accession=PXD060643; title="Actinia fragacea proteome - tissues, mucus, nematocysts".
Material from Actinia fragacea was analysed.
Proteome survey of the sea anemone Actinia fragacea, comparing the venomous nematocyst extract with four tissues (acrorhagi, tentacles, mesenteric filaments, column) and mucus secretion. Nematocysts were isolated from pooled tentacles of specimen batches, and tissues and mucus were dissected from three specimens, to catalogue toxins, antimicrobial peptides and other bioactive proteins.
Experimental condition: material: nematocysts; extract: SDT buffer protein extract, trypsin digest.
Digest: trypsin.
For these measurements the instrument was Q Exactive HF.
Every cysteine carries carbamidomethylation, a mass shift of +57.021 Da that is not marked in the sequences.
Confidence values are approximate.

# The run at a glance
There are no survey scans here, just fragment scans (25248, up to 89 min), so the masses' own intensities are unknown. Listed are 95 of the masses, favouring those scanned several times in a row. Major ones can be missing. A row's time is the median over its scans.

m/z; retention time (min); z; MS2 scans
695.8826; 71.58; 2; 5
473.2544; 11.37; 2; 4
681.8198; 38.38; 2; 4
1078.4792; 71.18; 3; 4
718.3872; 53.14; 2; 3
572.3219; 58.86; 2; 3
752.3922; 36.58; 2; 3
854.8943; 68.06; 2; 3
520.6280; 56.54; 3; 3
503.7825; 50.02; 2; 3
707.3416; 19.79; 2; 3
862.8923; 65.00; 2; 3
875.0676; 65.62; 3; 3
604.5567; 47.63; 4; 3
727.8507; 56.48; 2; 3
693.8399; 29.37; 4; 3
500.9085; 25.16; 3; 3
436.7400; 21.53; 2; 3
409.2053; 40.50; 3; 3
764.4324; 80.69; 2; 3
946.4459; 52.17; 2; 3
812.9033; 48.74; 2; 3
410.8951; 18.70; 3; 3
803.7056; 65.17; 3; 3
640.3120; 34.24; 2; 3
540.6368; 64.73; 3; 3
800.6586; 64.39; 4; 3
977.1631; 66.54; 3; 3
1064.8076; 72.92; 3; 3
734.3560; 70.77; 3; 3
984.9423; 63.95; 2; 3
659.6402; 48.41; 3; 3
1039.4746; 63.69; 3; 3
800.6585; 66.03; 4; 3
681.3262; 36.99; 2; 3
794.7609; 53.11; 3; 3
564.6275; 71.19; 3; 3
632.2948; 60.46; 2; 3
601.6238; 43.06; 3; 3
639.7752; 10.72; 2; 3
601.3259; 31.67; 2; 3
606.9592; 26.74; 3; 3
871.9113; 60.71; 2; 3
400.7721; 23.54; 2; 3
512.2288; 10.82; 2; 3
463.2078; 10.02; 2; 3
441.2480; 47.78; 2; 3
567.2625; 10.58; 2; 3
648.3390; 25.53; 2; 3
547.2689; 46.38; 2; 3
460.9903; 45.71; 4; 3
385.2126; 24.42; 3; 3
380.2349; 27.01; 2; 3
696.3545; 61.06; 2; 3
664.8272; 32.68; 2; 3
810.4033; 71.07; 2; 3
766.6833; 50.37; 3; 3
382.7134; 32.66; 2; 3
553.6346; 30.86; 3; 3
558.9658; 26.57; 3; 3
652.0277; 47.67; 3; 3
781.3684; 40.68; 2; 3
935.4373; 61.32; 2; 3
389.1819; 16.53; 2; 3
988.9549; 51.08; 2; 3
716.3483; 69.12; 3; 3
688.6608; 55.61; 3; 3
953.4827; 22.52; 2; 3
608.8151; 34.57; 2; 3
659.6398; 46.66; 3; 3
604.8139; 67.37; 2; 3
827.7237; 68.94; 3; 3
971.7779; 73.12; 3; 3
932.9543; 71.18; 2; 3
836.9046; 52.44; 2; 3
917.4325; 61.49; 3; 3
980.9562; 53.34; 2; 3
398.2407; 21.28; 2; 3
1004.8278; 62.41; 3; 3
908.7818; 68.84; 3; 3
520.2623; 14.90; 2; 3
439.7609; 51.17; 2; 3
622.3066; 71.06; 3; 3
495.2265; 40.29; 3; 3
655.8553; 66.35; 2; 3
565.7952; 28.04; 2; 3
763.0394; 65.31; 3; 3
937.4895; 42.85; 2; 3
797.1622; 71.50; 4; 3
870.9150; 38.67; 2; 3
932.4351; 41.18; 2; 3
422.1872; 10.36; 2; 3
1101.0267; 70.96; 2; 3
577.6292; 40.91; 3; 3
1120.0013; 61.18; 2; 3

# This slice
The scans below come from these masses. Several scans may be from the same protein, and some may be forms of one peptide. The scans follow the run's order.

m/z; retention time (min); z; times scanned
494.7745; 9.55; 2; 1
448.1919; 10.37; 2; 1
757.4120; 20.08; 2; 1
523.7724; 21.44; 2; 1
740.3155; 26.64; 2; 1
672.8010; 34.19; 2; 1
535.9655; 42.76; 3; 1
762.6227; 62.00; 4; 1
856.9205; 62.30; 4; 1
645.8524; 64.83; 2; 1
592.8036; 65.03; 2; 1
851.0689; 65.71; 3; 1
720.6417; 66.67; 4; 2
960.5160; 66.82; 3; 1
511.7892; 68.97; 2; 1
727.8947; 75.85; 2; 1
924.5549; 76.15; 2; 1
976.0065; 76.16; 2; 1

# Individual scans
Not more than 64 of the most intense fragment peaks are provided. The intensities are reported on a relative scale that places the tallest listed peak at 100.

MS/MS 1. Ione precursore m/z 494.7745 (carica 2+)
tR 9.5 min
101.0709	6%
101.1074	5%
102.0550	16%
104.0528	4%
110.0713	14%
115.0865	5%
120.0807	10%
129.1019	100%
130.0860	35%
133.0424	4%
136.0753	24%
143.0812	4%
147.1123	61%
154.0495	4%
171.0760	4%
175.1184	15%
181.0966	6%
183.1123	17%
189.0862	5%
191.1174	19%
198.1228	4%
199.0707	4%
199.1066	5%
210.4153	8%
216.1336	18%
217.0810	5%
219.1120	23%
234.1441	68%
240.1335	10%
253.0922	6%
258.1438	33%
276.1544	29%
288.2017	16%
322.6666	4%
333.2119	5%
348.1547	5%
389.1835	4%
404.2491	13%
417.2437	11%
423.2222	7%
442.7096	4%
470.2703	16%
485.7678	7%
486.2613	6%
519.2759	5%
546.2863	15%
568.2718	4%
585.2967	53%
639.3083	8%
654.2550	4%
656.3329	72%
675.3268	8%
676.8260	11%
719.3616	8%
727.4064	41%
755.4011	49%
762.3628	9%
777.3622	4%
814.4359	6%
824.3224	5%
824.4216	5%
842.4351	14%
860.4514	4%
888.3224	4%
Likeliest peptide: RVVDDAVSK (confidence 99%)
Ions assigned: 147.1123: y1; 234.1441: y2; 333.2119: y3; 404.2491: y4; 519.2759: y5; 470.2703: b4; 585.2967: b5; 656.3329: b6; 755.4011: b7; 842.4351: b8; 129.1019: y1-H2O; 130.0860: y1-NH3; 216.1336: y2-H2O; 568.2718: b5-NH3; 639.3083: b6-NH3; 824.4216: b8-H2O; 727.4064: a7; 814.4359: a8; 485.7678: p-H2O++; 486.2613: p-NH3++; 240.1335: internal AVS-H2O; 258.1438: internal AVS; 101.1074: imm(K)

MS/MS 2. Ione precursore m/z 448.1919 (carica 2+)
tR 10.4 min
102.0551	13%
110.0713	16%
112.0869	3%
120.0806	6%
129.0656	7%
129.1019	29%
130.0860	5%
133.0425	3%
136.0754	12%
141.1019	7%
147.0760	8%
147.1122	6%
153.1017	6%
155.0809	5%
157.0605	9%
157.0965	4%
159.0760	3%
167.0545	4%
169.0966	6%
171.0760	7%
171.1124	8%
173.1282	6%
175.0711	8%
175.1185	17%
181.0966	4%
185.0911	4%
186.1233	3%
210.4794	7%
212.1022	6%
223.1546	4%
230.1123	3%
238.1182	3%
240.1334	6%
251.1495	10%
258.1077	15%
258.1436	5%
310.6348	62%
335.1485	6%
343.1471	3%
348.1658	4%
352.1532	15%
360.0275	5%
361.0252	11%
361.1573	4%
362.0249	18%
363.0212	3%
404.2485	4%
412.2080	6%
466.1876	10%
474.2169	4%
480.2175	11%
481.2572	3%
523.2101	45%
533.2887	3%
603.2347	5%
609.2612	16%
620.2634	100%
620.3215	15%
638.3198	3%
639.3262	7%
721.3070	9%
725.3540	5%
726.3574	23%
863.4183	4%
Likeliest peptide: SSTPGMCR (confidence 99%)
Ions assigned: 175.1185: y1; 335.1485: y2; 466.1876: y3; 523.2101: y4; 620.2634: y5; 310.6348: y5++; 721.3070: y6; 361.1573: y6++; 175.0711: b2; 603.2347: y5-NH3; 352.1532: y6-H2O++; 157.0605: b2-H2O; 258.1077: b3-H2O; 147.0760: a2; 155.0809: internal PG; 112.0869: imm(R-NH3); 133.0425: imm(C(cam))
Likely co-fragmented peptide: HLDNELSEKEK [z=3] - 147.1122: y1; 251.1495: b2; 404.2485: y3; 480.2175: b4; 533.2887: y4; 609.2612: b5; 620.3215: y5

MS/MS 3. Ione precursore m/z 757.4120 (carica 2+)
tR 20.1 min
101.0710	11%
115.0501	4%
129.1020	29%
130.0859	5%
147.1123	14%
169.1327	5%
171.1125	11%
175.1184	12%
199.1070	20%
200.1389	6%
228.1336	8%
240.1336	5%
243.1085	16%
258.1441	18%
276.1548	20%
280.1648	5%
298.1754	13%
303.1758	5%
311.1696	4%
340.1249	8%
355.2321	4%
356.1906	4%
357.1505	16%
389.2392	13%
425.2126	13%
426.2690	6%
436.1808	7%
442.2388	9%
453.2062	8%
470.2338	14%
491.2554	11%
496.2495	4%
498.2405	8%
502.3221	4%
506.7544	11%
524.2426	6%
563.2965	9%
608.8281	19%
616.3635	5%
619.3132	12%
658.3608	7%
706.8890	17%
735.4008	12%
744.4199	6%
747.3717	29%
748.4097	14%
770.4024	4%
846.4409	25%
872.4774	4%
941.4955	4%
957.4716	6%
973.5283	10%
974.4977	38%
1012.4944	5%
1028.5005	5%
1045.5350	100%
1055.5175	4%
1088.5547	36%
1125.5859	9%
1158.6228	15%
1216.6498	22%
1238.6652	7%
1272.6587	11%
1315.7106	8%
Likeliest peptide: no peptide assigned

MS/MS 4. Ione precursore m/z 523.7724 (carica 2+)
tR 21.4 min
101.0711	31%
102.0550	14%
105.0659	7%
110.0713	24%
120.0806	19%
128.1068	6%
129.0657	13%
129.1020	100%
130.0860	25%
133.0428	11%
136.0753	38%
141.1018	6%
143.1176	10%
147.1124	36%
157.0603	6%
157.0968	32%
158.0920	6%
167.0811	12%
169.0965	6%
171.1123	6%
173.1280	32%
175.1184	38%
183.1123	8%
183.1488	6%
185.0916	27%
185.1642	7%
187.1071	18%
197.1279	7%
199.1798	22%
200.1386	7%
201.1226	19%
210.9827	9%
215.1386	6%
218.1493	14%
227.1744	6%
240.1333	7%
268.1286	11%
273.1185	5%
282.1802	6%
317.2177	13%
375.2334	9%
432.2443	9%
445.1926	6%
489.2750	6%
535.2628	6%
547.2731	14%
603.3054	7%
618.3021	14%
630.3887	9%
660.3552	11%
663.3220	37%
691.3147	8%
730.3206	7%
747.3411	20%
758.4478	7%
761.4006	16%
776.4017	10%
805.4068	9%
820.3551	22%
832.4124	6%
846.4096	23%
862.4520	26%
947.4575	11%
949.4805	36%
Likeliest peptide: PSTTIDDVAK (confidence 99%)
Ions assigned: 147.1124: y1; 218.1493: y2; 317.2177: y3; 432.2443: y4; 547.2731: y5; 660.3552: y6; 761.4006: y7; 862.4520: y8; 949.4805: y9; 185.0916: b2; 730.3206: b7; 129.1020: y1-H2O; 130.0860: y1-NH3; 200.1386: y2-H2O; 201.1226: y2-NH3; 167.0811: b2-H2O; 268.1286: b3-H2O; 157.0968: a2; 445.1926: internal TIDD

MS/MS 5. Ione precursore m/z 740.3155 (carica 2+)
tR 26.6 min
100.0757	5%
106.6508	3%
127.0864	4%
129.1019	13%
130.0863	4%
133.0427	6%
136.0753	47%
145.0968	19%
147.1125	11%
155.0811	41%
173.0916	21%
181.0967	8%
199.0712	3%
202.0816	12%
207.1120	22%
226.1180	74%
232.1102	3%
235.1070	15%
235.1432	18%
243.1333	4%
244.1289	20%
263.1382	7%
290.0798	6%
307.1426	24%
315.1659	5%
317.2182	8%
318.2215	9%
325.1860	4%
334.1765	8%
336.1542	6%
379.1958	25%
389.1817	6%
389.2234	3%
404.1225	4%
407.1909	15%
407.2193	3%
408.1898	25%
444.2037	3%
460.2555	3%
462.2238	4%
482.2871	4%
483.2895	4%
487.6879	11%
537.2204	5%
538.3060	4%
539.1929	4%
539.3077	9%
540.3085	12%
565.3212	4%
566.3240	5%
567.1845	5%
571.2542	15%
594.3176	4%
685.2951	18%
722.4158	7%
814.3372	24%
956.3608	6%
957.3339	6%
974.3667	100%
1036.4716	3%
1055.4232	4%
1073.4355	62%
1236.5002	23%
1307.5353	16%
Likeliest peptide: ATAYVCENYTCK (confidence 99%)
Ions assigned: 147.1125: y1; 307.1426: y2; 408.1898: y3; 571.2542: y4; 685.2951: y5; 814.3372: y6; 974.3667: y7; 487.6879: y7++; 1073.4355: y8; 537.2204: y8++; 1236.5002: y9; 1307.5353: y10; 173.0916: b2; 244.1289: b3; 407.1909: b4; 129.1019: y1-H2O; 130.0863: y1-NH3; 956.3608: y7-H2O; 957.3339: y7-NH3; 155.0811: b2-H2O; 226.1180: b3-H2O; 389.1817: b4-H2O; 145.0968: a2; 379.1958: a4; 207.1120: internal AY-CO; 235.1070: internal AY; 235.1432: internal YV-CO; 263.1382: internal YV; 290.0798: internal CE; 334.1765: internal AYV; 336.1542: internal TAY; 404.1225: internal CEN; 539.1929: internal NYTC; 567.1845: internal CENY; 133.0427: imm(C(cam)); 136.0753: imm(Y)

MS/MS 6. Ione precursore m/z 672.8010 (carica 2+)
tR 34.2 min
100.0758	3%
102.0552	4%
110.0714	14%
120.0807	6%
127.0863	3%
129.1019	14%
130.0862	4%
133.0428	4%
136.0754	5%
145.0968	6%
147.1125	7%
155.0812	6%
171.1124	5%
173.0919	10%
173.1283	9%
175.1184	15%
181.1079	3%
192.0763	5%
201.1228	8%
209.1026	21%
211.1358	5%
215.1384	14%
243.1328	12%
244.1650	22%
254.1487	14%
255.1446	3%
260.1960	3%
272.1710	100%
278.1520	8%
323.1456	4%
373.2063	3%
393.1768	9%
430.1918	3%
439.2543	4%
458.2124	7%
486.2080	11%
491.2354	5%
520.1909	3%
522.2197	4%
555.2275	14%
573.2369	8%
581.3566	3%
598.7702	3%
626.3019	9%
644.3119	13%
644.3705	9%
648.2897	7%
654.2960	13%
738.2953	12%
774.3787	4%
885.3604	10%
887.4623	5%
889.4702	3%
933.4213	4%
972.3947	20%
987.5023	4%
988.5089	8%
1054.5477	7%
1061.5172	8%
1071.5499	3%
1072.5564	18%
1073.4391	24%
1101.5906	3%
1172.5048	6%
Likeliest peptide: ATVTSFSEEDMK (confidence 99%)
Ions assigned: 147.1125: y1; 278.1520: y2; 393.1768: y3; 522.2197: y4; 738.2953: y6; 885.3604: y7; 972.3947: y8; 1073.4391: y9; 1172.5048: y10; 173.0919: b2; 373.2063: b4; 129.1019: y1-H2O; 130.0862: y1-NH3; 155.0812: b2-H2O; 254.1487: b3-H2O; 145.0968: a2; 244.1650: a3; 102.0552: imm(E); 120.0807: imm(F)

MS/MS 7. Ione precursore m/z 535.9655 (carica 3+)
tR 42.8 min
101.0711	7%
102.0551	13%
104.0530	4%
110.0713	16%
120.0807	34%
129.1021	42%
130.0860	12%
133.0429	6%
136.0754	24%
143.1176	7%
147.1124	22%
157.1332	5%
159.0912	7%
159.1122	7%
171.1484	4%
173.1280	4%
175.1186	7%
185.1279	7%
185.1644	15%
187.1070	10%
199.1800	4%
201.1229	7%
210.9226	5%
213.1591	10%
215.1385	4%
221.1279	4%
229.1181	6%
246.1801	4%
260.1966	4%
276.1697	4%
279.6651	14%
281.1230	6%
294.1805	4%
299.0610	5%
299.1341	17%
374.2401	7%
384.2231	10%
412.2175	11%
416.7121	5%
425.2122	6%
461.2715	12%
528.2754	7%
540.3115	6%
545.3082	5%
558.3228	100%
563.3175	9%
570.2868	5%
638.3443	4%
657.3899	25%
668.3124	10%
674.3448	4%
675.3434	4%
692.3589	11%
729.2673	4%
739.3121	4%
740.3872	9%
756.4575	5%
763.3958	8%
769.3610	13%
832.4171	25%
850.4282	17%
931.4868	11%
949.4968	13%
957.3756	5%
Likeliest peptide: not identified

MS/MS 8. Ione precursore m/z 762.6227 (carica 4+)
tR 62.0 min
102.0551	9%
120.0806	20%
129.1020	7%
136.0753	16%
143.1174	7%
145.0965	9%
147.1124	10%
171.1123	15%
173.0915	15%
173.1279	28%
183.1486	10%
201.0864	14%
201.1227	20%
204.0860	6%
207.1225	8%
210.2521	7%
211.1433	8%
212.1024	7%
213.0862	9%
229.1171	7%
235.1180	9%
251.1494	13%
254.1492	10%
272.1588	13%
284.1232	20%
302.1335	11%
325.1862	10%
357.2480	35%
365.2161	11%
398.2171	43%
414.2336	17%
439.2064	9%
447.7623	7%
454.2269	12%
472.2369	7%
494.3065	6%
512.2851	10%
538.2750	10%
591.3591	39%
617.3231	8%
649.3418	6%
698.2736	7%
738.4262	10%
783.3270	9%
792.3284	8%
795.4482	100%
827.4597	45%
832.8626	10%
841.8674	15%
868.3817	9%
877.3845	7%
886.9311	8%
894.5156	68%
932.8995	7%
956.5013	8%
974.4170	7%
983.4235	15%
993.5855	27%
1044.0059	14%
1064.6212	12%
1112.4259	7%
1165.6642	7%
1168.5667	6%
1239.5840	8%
Likeliest peptide: LGTAEVEDAMDNHEAVAETAVVGFPHPIK (confidence 99%)
Ions assigned: 147.1124: y1; 357.2480: y3; 494.3065: y4; 591.3591: y5; 738.4262: y6; 795.4482: y7; 894.5156: y8; 447.7623: y8++; 993.5855: y9; 1064.6212: y10; 1165.6642: y11; 171.1123: b2; 272.1588: b3; 472.2369: b5; 792.3284: b15++; 841.8674: b16++; 877.3845: b17++; 129.1020: y1-H2O; 254.1492: b3-H2O; 325.1862: b4-H2O; 454.2269: b5-H2O; 783.3270: b15-H2O++; 832.8626: b16-H2O++; 868.3817: b17-H2O++; 932.8995: b18-H2O++; 983.4235: b19-H2O++; 143.1174: a2; 145.0965: internal TA-CO; 173.0915: internal TA; 183.1486: internal PI-CO; 201.0864: internal AE; 201.1227: internal EV-CO; 207.1225: internal PH-CO; 211.1433: internal PI; 229.1171: internal EV; 235.1180: internal PH; 284.1232: internal TAE-H2O; 302.1335: internal TAE; 439.2064: internal GFPH; 102.0551: imm(E); 120.0806: imm(F)

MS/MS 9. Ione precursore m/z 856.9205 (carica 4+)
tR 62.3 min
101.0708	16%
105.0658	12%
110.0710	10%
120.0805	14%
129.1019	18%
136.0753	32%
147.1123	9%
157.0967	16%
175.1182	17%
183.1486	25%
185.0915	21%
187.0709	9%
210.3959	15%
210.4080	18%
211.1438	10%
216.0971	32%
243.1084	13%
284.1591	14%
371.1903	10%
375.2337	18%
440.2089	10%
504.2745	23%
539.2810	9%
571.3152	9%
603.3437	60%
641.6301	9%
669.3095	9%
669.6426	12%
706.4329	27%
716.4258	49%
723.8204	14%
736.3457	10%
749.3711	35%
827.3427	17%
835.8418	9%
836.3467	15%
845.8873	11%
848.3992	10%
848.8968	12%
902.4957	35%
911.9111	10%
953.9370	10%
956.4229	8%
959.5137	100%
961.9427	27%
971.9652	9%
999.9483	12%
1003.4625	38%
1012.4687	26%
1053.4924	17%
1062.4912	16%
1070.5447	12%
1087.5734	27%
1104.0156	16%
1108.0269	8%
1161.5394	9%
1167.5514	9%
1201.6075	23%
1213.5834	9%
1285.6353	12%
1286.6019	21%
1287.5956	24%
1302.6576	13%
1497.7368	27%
Likeliest peptide: no reliable match

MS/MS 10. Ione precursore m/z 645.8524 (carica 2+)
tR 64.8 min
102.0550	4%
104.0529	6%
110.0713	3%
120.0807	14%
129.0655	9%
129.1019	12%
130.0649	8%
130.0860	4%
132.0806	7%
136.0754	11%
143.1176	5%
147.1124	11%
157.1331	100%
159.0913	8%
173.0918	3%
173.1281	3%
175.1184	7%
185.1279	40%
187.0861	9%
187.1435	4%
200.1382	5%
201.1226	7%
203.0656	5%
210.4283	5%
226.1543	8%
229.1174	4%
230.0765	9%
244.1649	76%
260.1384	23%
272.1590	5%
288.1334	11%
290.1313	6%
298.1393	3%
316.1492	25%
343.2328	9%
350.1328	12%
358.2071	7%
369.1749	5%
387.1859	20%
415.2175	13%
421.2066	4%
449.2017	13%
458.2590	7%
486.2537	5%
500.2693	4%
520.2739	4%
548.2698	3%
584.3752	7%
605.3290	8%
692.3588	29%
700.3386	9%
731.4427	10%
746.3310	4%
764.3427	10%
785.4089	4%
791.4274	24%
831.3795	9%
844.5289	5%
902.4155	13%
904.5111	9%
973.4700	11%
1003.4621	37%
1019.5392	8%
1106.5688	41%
Likeliest peptide: AISDLVSFDVPK (confidence 99%)
Ions assigned: 147.1124: y1; 244.1649: y2; 343.2328: y3; 458.2590: y4; 605.3290: y5; 692.3588: y6; 791.4274: y7; 904.5111: y8; 1019.5392: y9; 1106.5688: y10; 185.1279: b2; 272.1590: b3; 387.1859: b4; 500.2693: b5; 129.1019: y1-H2O; 130.0860: y1-NH3; 226.1543: y2-H2O; 369.1749: b4-H2O; 157.1331: a2; 173.1281: internal IS-CO; 201.1226: internal IS; 203.0656: internal SD; 229.1174: internal DL; 298.1393: internal ISD-H2O; 316.1492: internal ISD; 350.1328: internal SFD; 415.2175: internal SDLV; 449.2017: internal VSFD; 120.0807: imm(F)

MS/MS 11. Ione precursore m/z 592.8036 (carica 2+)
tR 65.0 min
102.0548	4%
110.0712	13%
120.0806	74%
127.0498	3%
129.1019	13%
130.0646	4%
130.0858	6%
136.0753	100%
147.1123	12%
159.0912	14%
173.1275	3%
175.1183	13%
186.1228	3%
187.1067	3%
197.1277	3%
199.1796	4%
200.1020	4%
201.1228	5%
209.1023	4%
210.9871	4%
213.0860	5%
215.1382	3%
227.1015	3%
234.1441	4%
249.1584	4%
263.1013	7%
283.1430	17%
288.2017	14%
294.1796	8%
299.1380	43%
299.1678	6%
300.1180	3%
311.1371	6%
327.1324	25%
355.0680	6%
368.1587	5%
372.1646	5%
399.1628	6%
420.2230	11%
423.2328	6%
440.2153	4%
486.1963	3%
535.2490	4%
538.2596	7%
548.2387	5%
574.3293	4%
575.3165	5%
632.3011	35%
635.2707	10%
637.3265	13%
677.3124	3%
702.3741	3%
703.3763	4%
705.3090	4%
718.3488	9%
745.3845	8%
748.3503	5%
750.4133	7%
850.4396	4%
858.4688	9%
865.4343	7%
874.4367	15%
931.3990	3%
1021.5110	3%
Likeliest peptide: YYLLPDWSK (confidence 99%)
Ions assigned: 147.1123: y1; 234.1441: y2; 420.2230: y3; 535.2490: y4; 632.3011: y5; 745.3845: y6; 858.4688: y7; 327.1324: b2; 440.2153: b3; 129.1019: y1-H2O; 130.0858: y1-NH3; 299.1380: a2; 213.0860: internal PD; 399.1628: internal PDW; 486.1963: internal PDWS; 136.0753: imm(Y); 159.0912: imm(W)

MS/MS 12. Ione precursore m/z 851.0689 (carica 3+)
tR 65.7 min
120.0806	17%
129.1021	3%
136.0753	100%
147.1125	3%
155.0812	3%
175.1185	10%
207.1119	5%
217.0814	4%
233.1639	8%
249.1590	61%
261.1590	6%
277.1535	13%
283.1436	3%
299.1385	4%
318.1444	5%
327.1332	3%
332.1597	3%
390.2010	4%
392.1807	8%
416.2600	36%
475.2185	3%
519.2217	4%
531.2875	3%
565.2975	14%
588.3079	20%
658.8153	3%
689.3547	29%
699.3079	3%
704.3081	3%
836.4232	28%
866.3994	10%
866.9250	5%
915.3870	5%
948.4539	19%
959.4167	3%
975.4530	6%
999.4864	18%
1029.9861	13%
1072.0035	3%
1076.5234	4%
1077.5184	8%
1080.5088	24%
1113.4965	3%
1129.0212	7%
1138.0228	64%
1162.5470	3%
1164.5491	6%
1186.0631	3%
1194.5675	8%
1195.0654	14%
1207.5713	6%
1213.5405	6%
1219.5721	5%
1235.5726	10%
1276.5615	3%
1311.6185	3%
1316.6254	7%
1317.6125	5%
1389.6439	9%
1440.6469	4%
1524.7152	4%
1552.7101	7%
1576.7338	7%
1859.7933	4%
Likeliest peptide: YLDTYYRPYPGYYFTGDGALR (confidence 99%)
Ions assigned: 175.1185: y1; 416.2600: y4; 531.2875: y5; 588.3079: y6; 689.3547: y7; 836.4232: y8; 999.4864: y9; 1162.5470: y10; 1219.5721: y11; 1316.6254: y12; 658.8153: y12++; 1576.7338: y14; 866.9250: y15++; 948.4539: y16++; 1029.9861: y17++; 1080.5088: y18++; 1138.0228: y19++; 1194.5675: y20++; 277.1535: b2; 392.1807: b3; 975.4530: b7; 1235.5726: b9; 1389.6439: b11; 1552.7101: b12; 1072.0035: y18-NH3++; 1129.0212: y19-H2O++; 475.2185: b4-H2O; 249.1590: a2; 1207.5713: a9; 1524.7152: a12; 155.0812: internal PG; 217.0814: internal DT; 299.1385: internal YY-CO; 318.1444: internal YPG; 327.1332: internal YY; 120.0806: imm(F); 136.0753: imm(Y); 1195.0654: y20++ iso1

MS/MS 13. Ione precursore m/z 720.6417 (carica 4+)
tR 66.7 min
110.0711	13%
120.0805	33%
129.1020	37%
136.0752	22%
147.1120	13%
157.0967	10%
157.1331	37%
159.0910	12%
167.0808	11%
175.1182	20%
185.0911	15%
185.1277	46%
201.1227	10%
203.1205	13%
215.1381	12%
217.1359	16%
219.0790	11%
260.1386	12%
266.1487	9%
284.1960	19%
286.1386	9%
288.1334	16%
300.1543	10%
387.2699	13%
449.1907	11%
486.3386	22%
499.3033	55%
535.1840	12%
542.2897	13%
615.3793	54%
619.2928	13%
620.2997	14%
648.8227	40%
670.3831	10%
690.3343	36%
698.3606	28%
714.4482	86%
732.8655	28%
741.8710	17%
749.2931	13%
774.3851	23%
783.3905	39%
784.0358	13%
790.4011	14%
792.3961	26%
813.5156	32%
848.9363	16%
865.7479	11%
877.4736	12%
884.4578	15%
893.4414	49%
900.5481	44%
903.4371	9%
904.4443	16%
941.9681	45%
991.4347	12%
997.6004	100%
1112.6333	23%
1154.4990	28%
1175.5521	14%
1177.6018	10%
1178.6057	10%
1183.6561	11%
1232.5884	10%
Likeliest peptide: KVAQDKPDELGDVSTLADPSVVEVIVR (confidence 99%)
Ions assigned: 175.1182: y1; 387.2699: y3; 486.3386: y4; 615.3793: y5; 714.4482: y6; 813.5156: y7; 900.5481: y8; 997.6004: y9; 499.3033: y9++; 1112.6333: y10; 1183.6561: y11; 542.2897: b5; 670.3831: b6; 648.8227: b12++; 698.3606: b13++; 741.8710: b14++; 792.3961: b15++; 848.9363: b16++; 884.4578: b17++; 941.9681: b18++; 732.8655: b14-H2O++; 783.3905: b15-H2O++; 157.0967: internal PS-CO; 157.1331: internal LA-CO; 167.0808: internal PS-H2O; 185.0911: internal PS; 185.1277: internal LA; 215.1381: internal TL; 286.1386: internal LGD; 300.1543: internal ELG

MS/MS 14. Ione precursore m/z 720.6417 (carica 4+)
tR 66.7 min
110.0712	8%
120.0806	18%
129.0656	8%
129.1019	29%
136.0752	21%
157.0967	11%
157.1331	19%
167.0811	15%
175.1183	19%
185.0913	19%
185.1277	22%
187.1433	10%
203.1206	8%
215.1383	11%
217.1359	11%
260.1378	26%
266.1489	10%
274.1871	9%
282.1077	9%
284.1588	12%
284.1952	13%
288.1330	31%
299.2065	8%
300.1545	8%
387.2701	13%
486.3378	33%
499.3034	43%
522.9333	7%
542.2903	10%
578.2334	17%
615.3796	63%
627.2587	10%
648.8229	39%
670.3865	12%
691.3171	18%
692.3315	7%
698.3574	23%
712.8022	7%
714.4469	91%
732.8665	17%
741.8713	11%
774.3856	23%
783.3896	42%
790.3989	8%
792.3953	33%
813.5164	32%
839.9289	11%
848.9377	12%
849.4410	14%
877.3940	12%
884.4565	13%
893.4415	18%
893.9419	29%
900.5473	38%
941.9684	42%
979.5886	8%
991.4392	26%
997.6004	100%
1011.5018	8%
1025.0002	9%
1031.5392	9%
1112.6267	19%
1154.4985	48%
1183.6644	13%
Same precursor as scan 13 and at about the same time. Recurring here: that scan's y5, y6, y7, y8, y9, y9++, y10 and y11.
Likeliest peptide: KVAQDKPDELGDVSTLADPSVVEVIVR (confidence 99%)
Ions assigned: 175.1183: y1; 274.1871: y2; 387.2701: y3; 486.3378: y4; 615.3796: y5; 714.4469: y6; 813.5164: y7; 900.5473: y8; 997.6004: y9; 499.3034: y9++; 1112.6267: y10; 1183.6644: y11; 299.2065: b3; 542.2903: b5; 670.3865: b6; 1011.5018: b9; 648.8229: b12++; 698.3574: b13++; 741.8713: b14++; 792.3953: b15++; 848.9377: b16++; 884.4565: b17++; 941.9684: b18++; 979.5886: y9-H2O; 732.8665: b14-H2O++; 783.3896: b15-H2O++; 839.9289: b16-H2O++; 1025.0002: b20-H2O++; 157.0967: internal PS-CO; 157.1331: internal LA-CO; 167.0811: internal PS-H2O; 185.0913: internal PS; 185.1277: internal LA; 187.1433: internal TL-CO; 215.1383: internal TL; 266.1489: internal PSV-H2O; 284.1588: internal PSV; 300.1545: internal ELG; 627.2587: internal PDELGD; 849.4410: b16++ iso1

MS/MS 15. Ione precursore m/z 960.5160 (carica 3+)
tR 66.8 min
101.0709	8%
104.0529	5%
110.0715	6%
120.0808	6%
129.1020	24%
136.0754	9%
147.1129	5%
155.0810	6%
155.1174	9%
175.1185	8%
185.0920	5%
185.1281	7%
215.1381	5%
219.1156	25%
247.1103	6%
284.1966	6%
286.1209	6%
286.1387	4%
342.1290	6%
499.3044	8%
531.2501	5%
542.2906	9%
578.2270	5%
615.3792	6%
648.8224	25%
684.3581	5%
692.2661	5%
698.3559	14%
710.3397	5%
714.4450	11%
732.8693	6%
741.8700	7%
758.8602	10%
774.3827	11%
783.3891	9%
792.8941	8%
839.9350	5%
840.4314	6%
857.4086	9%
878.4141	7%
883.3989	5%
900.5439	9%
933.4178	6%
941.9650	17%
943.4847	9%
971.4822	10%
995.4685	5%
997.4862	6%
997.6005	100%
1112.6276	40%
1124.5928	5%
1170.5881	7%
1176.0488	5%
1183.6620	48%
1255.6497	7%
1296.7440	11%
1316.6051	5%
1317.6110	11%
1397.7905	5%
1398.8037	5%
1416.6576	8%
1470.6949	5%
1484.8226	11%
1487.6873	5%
Same neutral mass as scan 13, in a different charge state and at about the same time. The peaks in common include that scan's y1, y5, y6, y8, y9, y9++, y10 and y11.
Likeliest peptide: KVAQDKPDELGDVSTLADPSVVEVIVR (confidence 99%)
Ions assigned: 175.1185: y1; 615.3792: y5; 714.4450: y6; 900.5439: y8; 997.6005: y9; 499.3044: y9++; 1112.6276: y10; 1183.6620: y11; 1296.7440: y12; 1397.7905: y13; 1484.8226: y14; 542.2906: b5; 1124.5928: b10; 648.8224: b12++; 698.3559: b13++; 741.8700: b14++; 941.9650: b18++; 732.8693: b14-H2O++; 783.3891: b15-H2O++; 839.9350: b16-H2O++; 840.4314: b16-NH3++; 185.0920: internal PS; 185.1281: internal LA; 215.1381: internal TL; 286.1387: internal LGD; 342.1290: internal PDE; 101.0709: imm(Q); 1398.8037: y13 iso1

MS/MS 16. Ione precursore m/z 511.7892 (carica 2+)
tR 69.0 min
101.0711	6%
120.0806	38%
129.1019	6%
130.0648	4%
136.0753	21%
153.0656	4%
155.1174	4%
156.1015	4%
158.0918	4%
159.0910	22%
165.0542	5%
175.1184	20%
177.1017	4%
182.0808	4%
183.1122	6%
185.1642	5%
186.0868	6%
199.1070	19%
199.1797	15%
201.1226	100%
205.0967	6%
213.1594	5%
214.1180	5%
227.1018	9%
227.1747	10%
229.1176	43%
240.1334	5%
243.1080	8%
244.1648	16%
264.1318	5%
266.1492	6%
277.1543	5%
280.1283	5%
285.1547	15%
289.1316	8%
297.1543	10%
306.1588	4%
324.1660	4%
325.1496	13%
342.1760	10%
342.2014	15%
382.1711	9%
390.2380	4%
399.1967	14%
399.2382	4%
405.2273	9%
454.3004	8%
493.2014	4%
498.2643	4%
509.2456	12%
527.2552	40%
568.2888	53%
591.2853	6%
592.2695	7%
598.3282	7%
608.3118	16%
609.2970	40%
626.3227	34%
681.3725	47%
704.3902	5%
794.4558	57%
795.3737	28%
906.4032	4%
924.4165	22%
Likeliest peptide: DILLYVMR (confidence 99%)
Ions assigned: 175.1184: y1; 306.1588: y2; 405.2273: y3; 568.2888: y4; 681.3725: y5; 794.4558: y6; 229.1176: b2; 342.2014: b3; 158.0918: y1-NH3; 289.1316: y2-NH3; 201.1226: a2; 199.1797: internal IL-CO; 227.1747: internal IL; 277.1543: internal LY; 390.2380: internal LLY; 136.0753: imm(Y)

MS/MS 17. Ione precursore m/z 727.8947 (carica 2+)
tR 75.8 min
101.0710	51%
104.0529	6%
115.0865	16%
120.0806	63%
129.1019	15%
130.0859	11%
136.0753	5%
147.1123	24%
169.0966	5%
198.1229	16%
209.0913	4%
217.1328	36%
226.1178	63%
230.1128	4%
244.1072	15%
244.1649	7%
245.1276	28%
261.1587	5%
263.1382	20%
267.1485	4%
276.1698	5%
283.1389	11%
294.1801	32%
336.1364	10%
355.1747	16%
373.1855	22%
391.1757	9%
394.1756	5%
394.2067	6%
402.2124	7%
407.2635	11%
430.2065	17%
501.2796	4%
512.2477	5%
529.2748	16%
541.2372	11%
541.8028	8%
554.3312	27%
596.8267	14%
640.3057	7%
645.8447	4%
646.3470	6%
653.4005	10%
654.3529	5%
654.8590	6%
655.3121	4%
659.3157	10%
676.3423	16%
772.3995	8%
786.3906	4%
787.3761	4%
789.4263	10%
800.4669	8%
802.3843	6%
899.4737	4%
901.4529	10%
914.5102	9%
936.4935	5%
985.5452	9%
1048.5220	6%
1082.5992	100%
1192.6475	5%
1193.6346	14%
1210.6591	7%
Likeliest peptide: FPQPANFVFLFK (confidence 99%)
Ions assigned: 147.1123: y1; 294.1801: y2; 407.2635: y3; 554.3312: y4; 653.4005: y5; 800.4669: y6; 914.5102: y7; 985.5452: y8; 1082.5992: y9; 541.8028: y9++; 1210.6591: y10; 654.3529: y11++; 245.1276: b2; 373.1855: b3; 655.3121: b6; 802.3843: b7; 901.4529: b8; 1048.5220: b9; 129.1019: y1-H2O; 130.0859: y1-NH3; 276.1698: y2-H2O; 1193.6346: y10-NH3; 645.8447: y11-NH3++; 355.1747: b3-H2O; 217.1328: a2; 169.0966: internal PA; 198.1229: internal PQ-CO; 226.1178: internal PQ; 261.1587: internal FL; 283.1389: internal PAN; 394.2067: internal PQPA; 430.2065: internal PANF; 529.2748: internal PANFV; 676.3423: internal PANFVF; 101.0710: imm(Q); 120.0806: imm(F); 646.3470: y11-NH3++ iso1; 654.8590: y11++ iso1

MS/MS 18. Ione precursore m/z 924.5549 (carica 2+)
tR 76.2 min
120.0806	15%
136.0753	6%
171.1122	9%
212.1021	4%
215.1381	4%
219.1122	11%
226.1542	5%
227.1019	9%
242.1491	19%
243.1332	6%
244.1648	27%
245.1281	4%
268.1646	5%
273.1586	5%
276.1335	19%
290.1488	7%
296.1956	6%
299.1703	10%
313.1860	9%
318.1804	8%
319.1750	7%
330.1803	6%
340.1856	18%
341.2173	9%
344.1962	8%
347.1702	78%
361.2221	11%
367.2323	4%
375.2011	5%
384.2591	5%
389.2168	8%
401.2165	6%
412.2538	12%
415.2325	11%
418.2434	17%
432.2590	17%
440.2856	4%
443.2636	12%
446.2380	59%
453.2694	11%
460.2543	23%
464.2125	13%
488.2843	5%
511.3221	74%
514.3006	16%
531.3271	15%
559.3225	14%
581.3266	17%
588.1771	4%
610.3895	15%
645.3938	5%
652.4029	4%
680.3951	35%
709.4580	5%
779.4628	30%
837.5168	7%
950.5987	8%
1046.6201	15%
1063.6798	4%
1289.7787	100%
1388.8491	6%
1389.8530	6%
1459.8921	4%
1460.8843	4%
Likeliest peptide: IGAFAVPEIIQVVPGLPK (confidence 99%)
Ions assigned: 244.1648: y2; 511.3221: y5; 610.3895: y6; 709.4580: y7; 837.5168: y8; 950.5987: y9; 1063.6798: y10; 1289.7787: y12; 645.3938: y12++; 1388.8491: y13; 1459.8921: y14; 171.1122: b2; 242.1491: b3; 389.2168: b4; 460.2543: b5; 559.3225: b6; 226.1542: y2-H2O; 361.2221: a4; 432.2590: a5; 531.3271: a6; 268.1646: internal AVP; 276.1335: internal GAF; 290.1488: internal AFA; 296.1956: internal VVP; 318.1804: internal FAV; 340.1856: internal PEI; 341.2173: internal IQV; 347.1702: internal GAFA; 367.2323: internal VPGL; 415.2325: internal FAVP; 440.2856: internal IQVV; 453.2694: internal PEII; 581.3266: internal PEIIQ; 680.3951: internal PEIIQV; 120.0806: imm(F); 1389.8530: y13 iso1; 1460.8843: y14 iso1

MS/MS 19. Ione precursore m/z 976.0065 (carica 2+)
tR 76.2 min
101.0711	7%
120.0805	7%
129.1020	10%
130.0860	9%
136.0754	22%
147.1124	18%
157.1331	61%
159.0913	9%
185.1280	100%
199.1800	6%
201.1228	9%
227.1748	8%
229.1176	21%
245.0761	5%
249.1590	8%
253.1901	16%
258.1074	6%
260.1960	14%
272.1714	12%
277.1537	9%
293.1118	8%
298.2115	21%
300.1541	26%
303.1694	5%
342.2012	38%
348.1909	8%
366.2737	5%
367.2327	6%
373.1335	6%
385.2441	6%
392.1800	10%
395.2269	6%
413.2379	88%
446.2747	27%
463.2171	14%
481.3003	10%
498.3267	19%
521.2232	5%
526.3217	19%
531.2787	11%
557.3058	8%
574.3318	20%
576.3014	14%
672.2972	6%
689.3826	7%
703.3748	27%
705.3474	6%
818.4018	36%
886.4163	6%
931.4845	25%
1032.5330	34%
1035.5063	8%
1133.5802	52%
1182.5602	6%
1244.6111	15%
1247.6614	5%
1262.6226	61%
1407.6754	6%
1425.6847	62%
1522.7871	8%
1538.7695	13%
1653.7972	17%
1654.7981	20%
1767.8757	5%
Likeliest peptide: ALLDLYETTLDEQWLK (confidence 99%)
Ions assigned: 147.1124: y1; 260.1960: y2; 446.2747: y3; 574.3318: y4; 703.3748: y5; 818.4018: y6; 931.4845: y7; 1032.5330: y8; 1133.5802: y9; 1262.6226: y10; 1425.6847: y11; 1538.7695: y12; 1653.7972: y13; 185.1280: b2; 298.2115: b3; 413.2379: b4; 526.3217: b5; 689.3826: b6; 129.1020: y1-H2O; 130.0860: y1-NH3; 557.3058: y4-NH3; 1244.6111: y10-H2O; 1407.6754: y11-H2O; 395.2269: b4-H2O; 157.1331: a2; 385.2441: a4; 498.3267: a5; 199.1800: internal LL-CO; 201.1228: internal LD-CO; 227.1748: internal LL; 229.1176: internal LD; 245.0761: internal DE; 249.1590: internal LY-CO; 258.1074: internal EQ; 277.1537: internal LY; 293.1118: internal YE; 342.2012: internal LLD; 373.1335: internal DEQ; 392.1800: internal DLY; 521.2232: internal DLYE; 101.0711: imm(Q); 136.0754: imm(Y); 159.0913: imm(W); 1654.7981: y13 iso1

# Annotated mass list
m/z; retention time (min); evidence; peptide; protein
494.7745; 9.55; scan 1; RVVDDAVSK; Acetyl-coenzyme A synthetase (A0A6P8H1G6)
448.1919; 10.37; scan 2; SSTPGMCR; Acetyl-coenzyme A synthetase (A0A6P8H1G6)
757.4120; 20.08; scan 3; unlabelled; -
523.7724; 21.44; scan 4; PSTTIDDVAK; Uncharacterized protein LOC116294611 (A0A6P8HSD9)
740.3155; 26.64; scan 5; ATAYVCENYTCK; Spermatogenesis-associated protein 20-like (A0A6P8IKZ6)
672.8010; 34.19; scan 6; ATVTSFSEEDMK; Uncharacterized protein LOC116307204 isoform X1 (A0A6P8J5M8)
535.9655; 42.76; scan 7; unlabelled; -
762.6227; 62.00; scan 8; LGTAEVEDAMDNHEAVAETAVVGFPHPIK; Acetyl-coenzyme A synthetase (A0A6P8H1G6)
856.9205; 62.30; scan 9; unlabelled; -
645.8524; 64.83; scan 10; AISDLVSFDVPK; Uncharacterized protein LOC116294611 (A0A6P8HSD9)
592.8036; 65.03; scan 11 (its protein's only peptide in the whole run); YYLLPDWSK; Transporter (A0A6P8IXA0) (rests on one peptide)
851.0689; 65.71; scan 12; YLDTYYRPYPGYYFTGDGALR; Acetyl-coenzyme A synthetase (A0A6P8H1G6)
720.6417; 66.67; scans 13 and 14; KVAQDKPDELGDVSTLADPSVVEVIVR; Acetyl-coenzyme A synthetase (A0A6P8H1G6)
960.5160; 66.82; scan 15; KVAQDKPDELGDVSTLADPSVVEVIVR; Acetyl-coenzyme A synthetase (A0A6P8H1G6)
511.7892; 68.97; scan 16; DILLYVMR; Spermatogenesis-associated protein 20-like (A0A6P8IKZ6)
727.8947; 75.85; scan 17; FPQPANFVFLFK; Spermatogenesis-associated protein 20-like (A0A6P8IKZ6)
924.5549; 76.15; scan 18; IGAFAVPEIIQVVPGLPK; Acetyl-coenzyme A synthetase (A0A6P8H1G6)
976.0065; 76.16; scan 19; ALLDLYETTLDEQWLK; Spermatogenesis-associated protein 20-like (A0A6P8IKZ6)

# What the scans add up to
- Scans 1, 2, 8, 12, 13, 14, 15 and 18: 6 peptides of Acetyl-coenzyme A synthetase (LOC116287700, A0A6P8H1G6, Actinia tenebrosa). These scans cover residues 218-226, 486-493, 502-522, 545-573, 606-623 and 636-662 of its 677 residues.
- Scans 4 and 10: 2 peptides of Uncharacterized protein LOC116294611 (LOC116294611, A0A6P8HSD9, Actinia tenebrosa). These scans cover residues 311-320 and 924-935 of its 1173 residues.
- Scans 5, 16, 17 and 19: 4 peptides of Spermatogenesis-associated protein 20-like (LOC116302051, A0A6P8IKZ6, Actinia tenebrosa). These scans cover residues 271-282, 366-373, 588-603 and 763-774 of its 789 residues.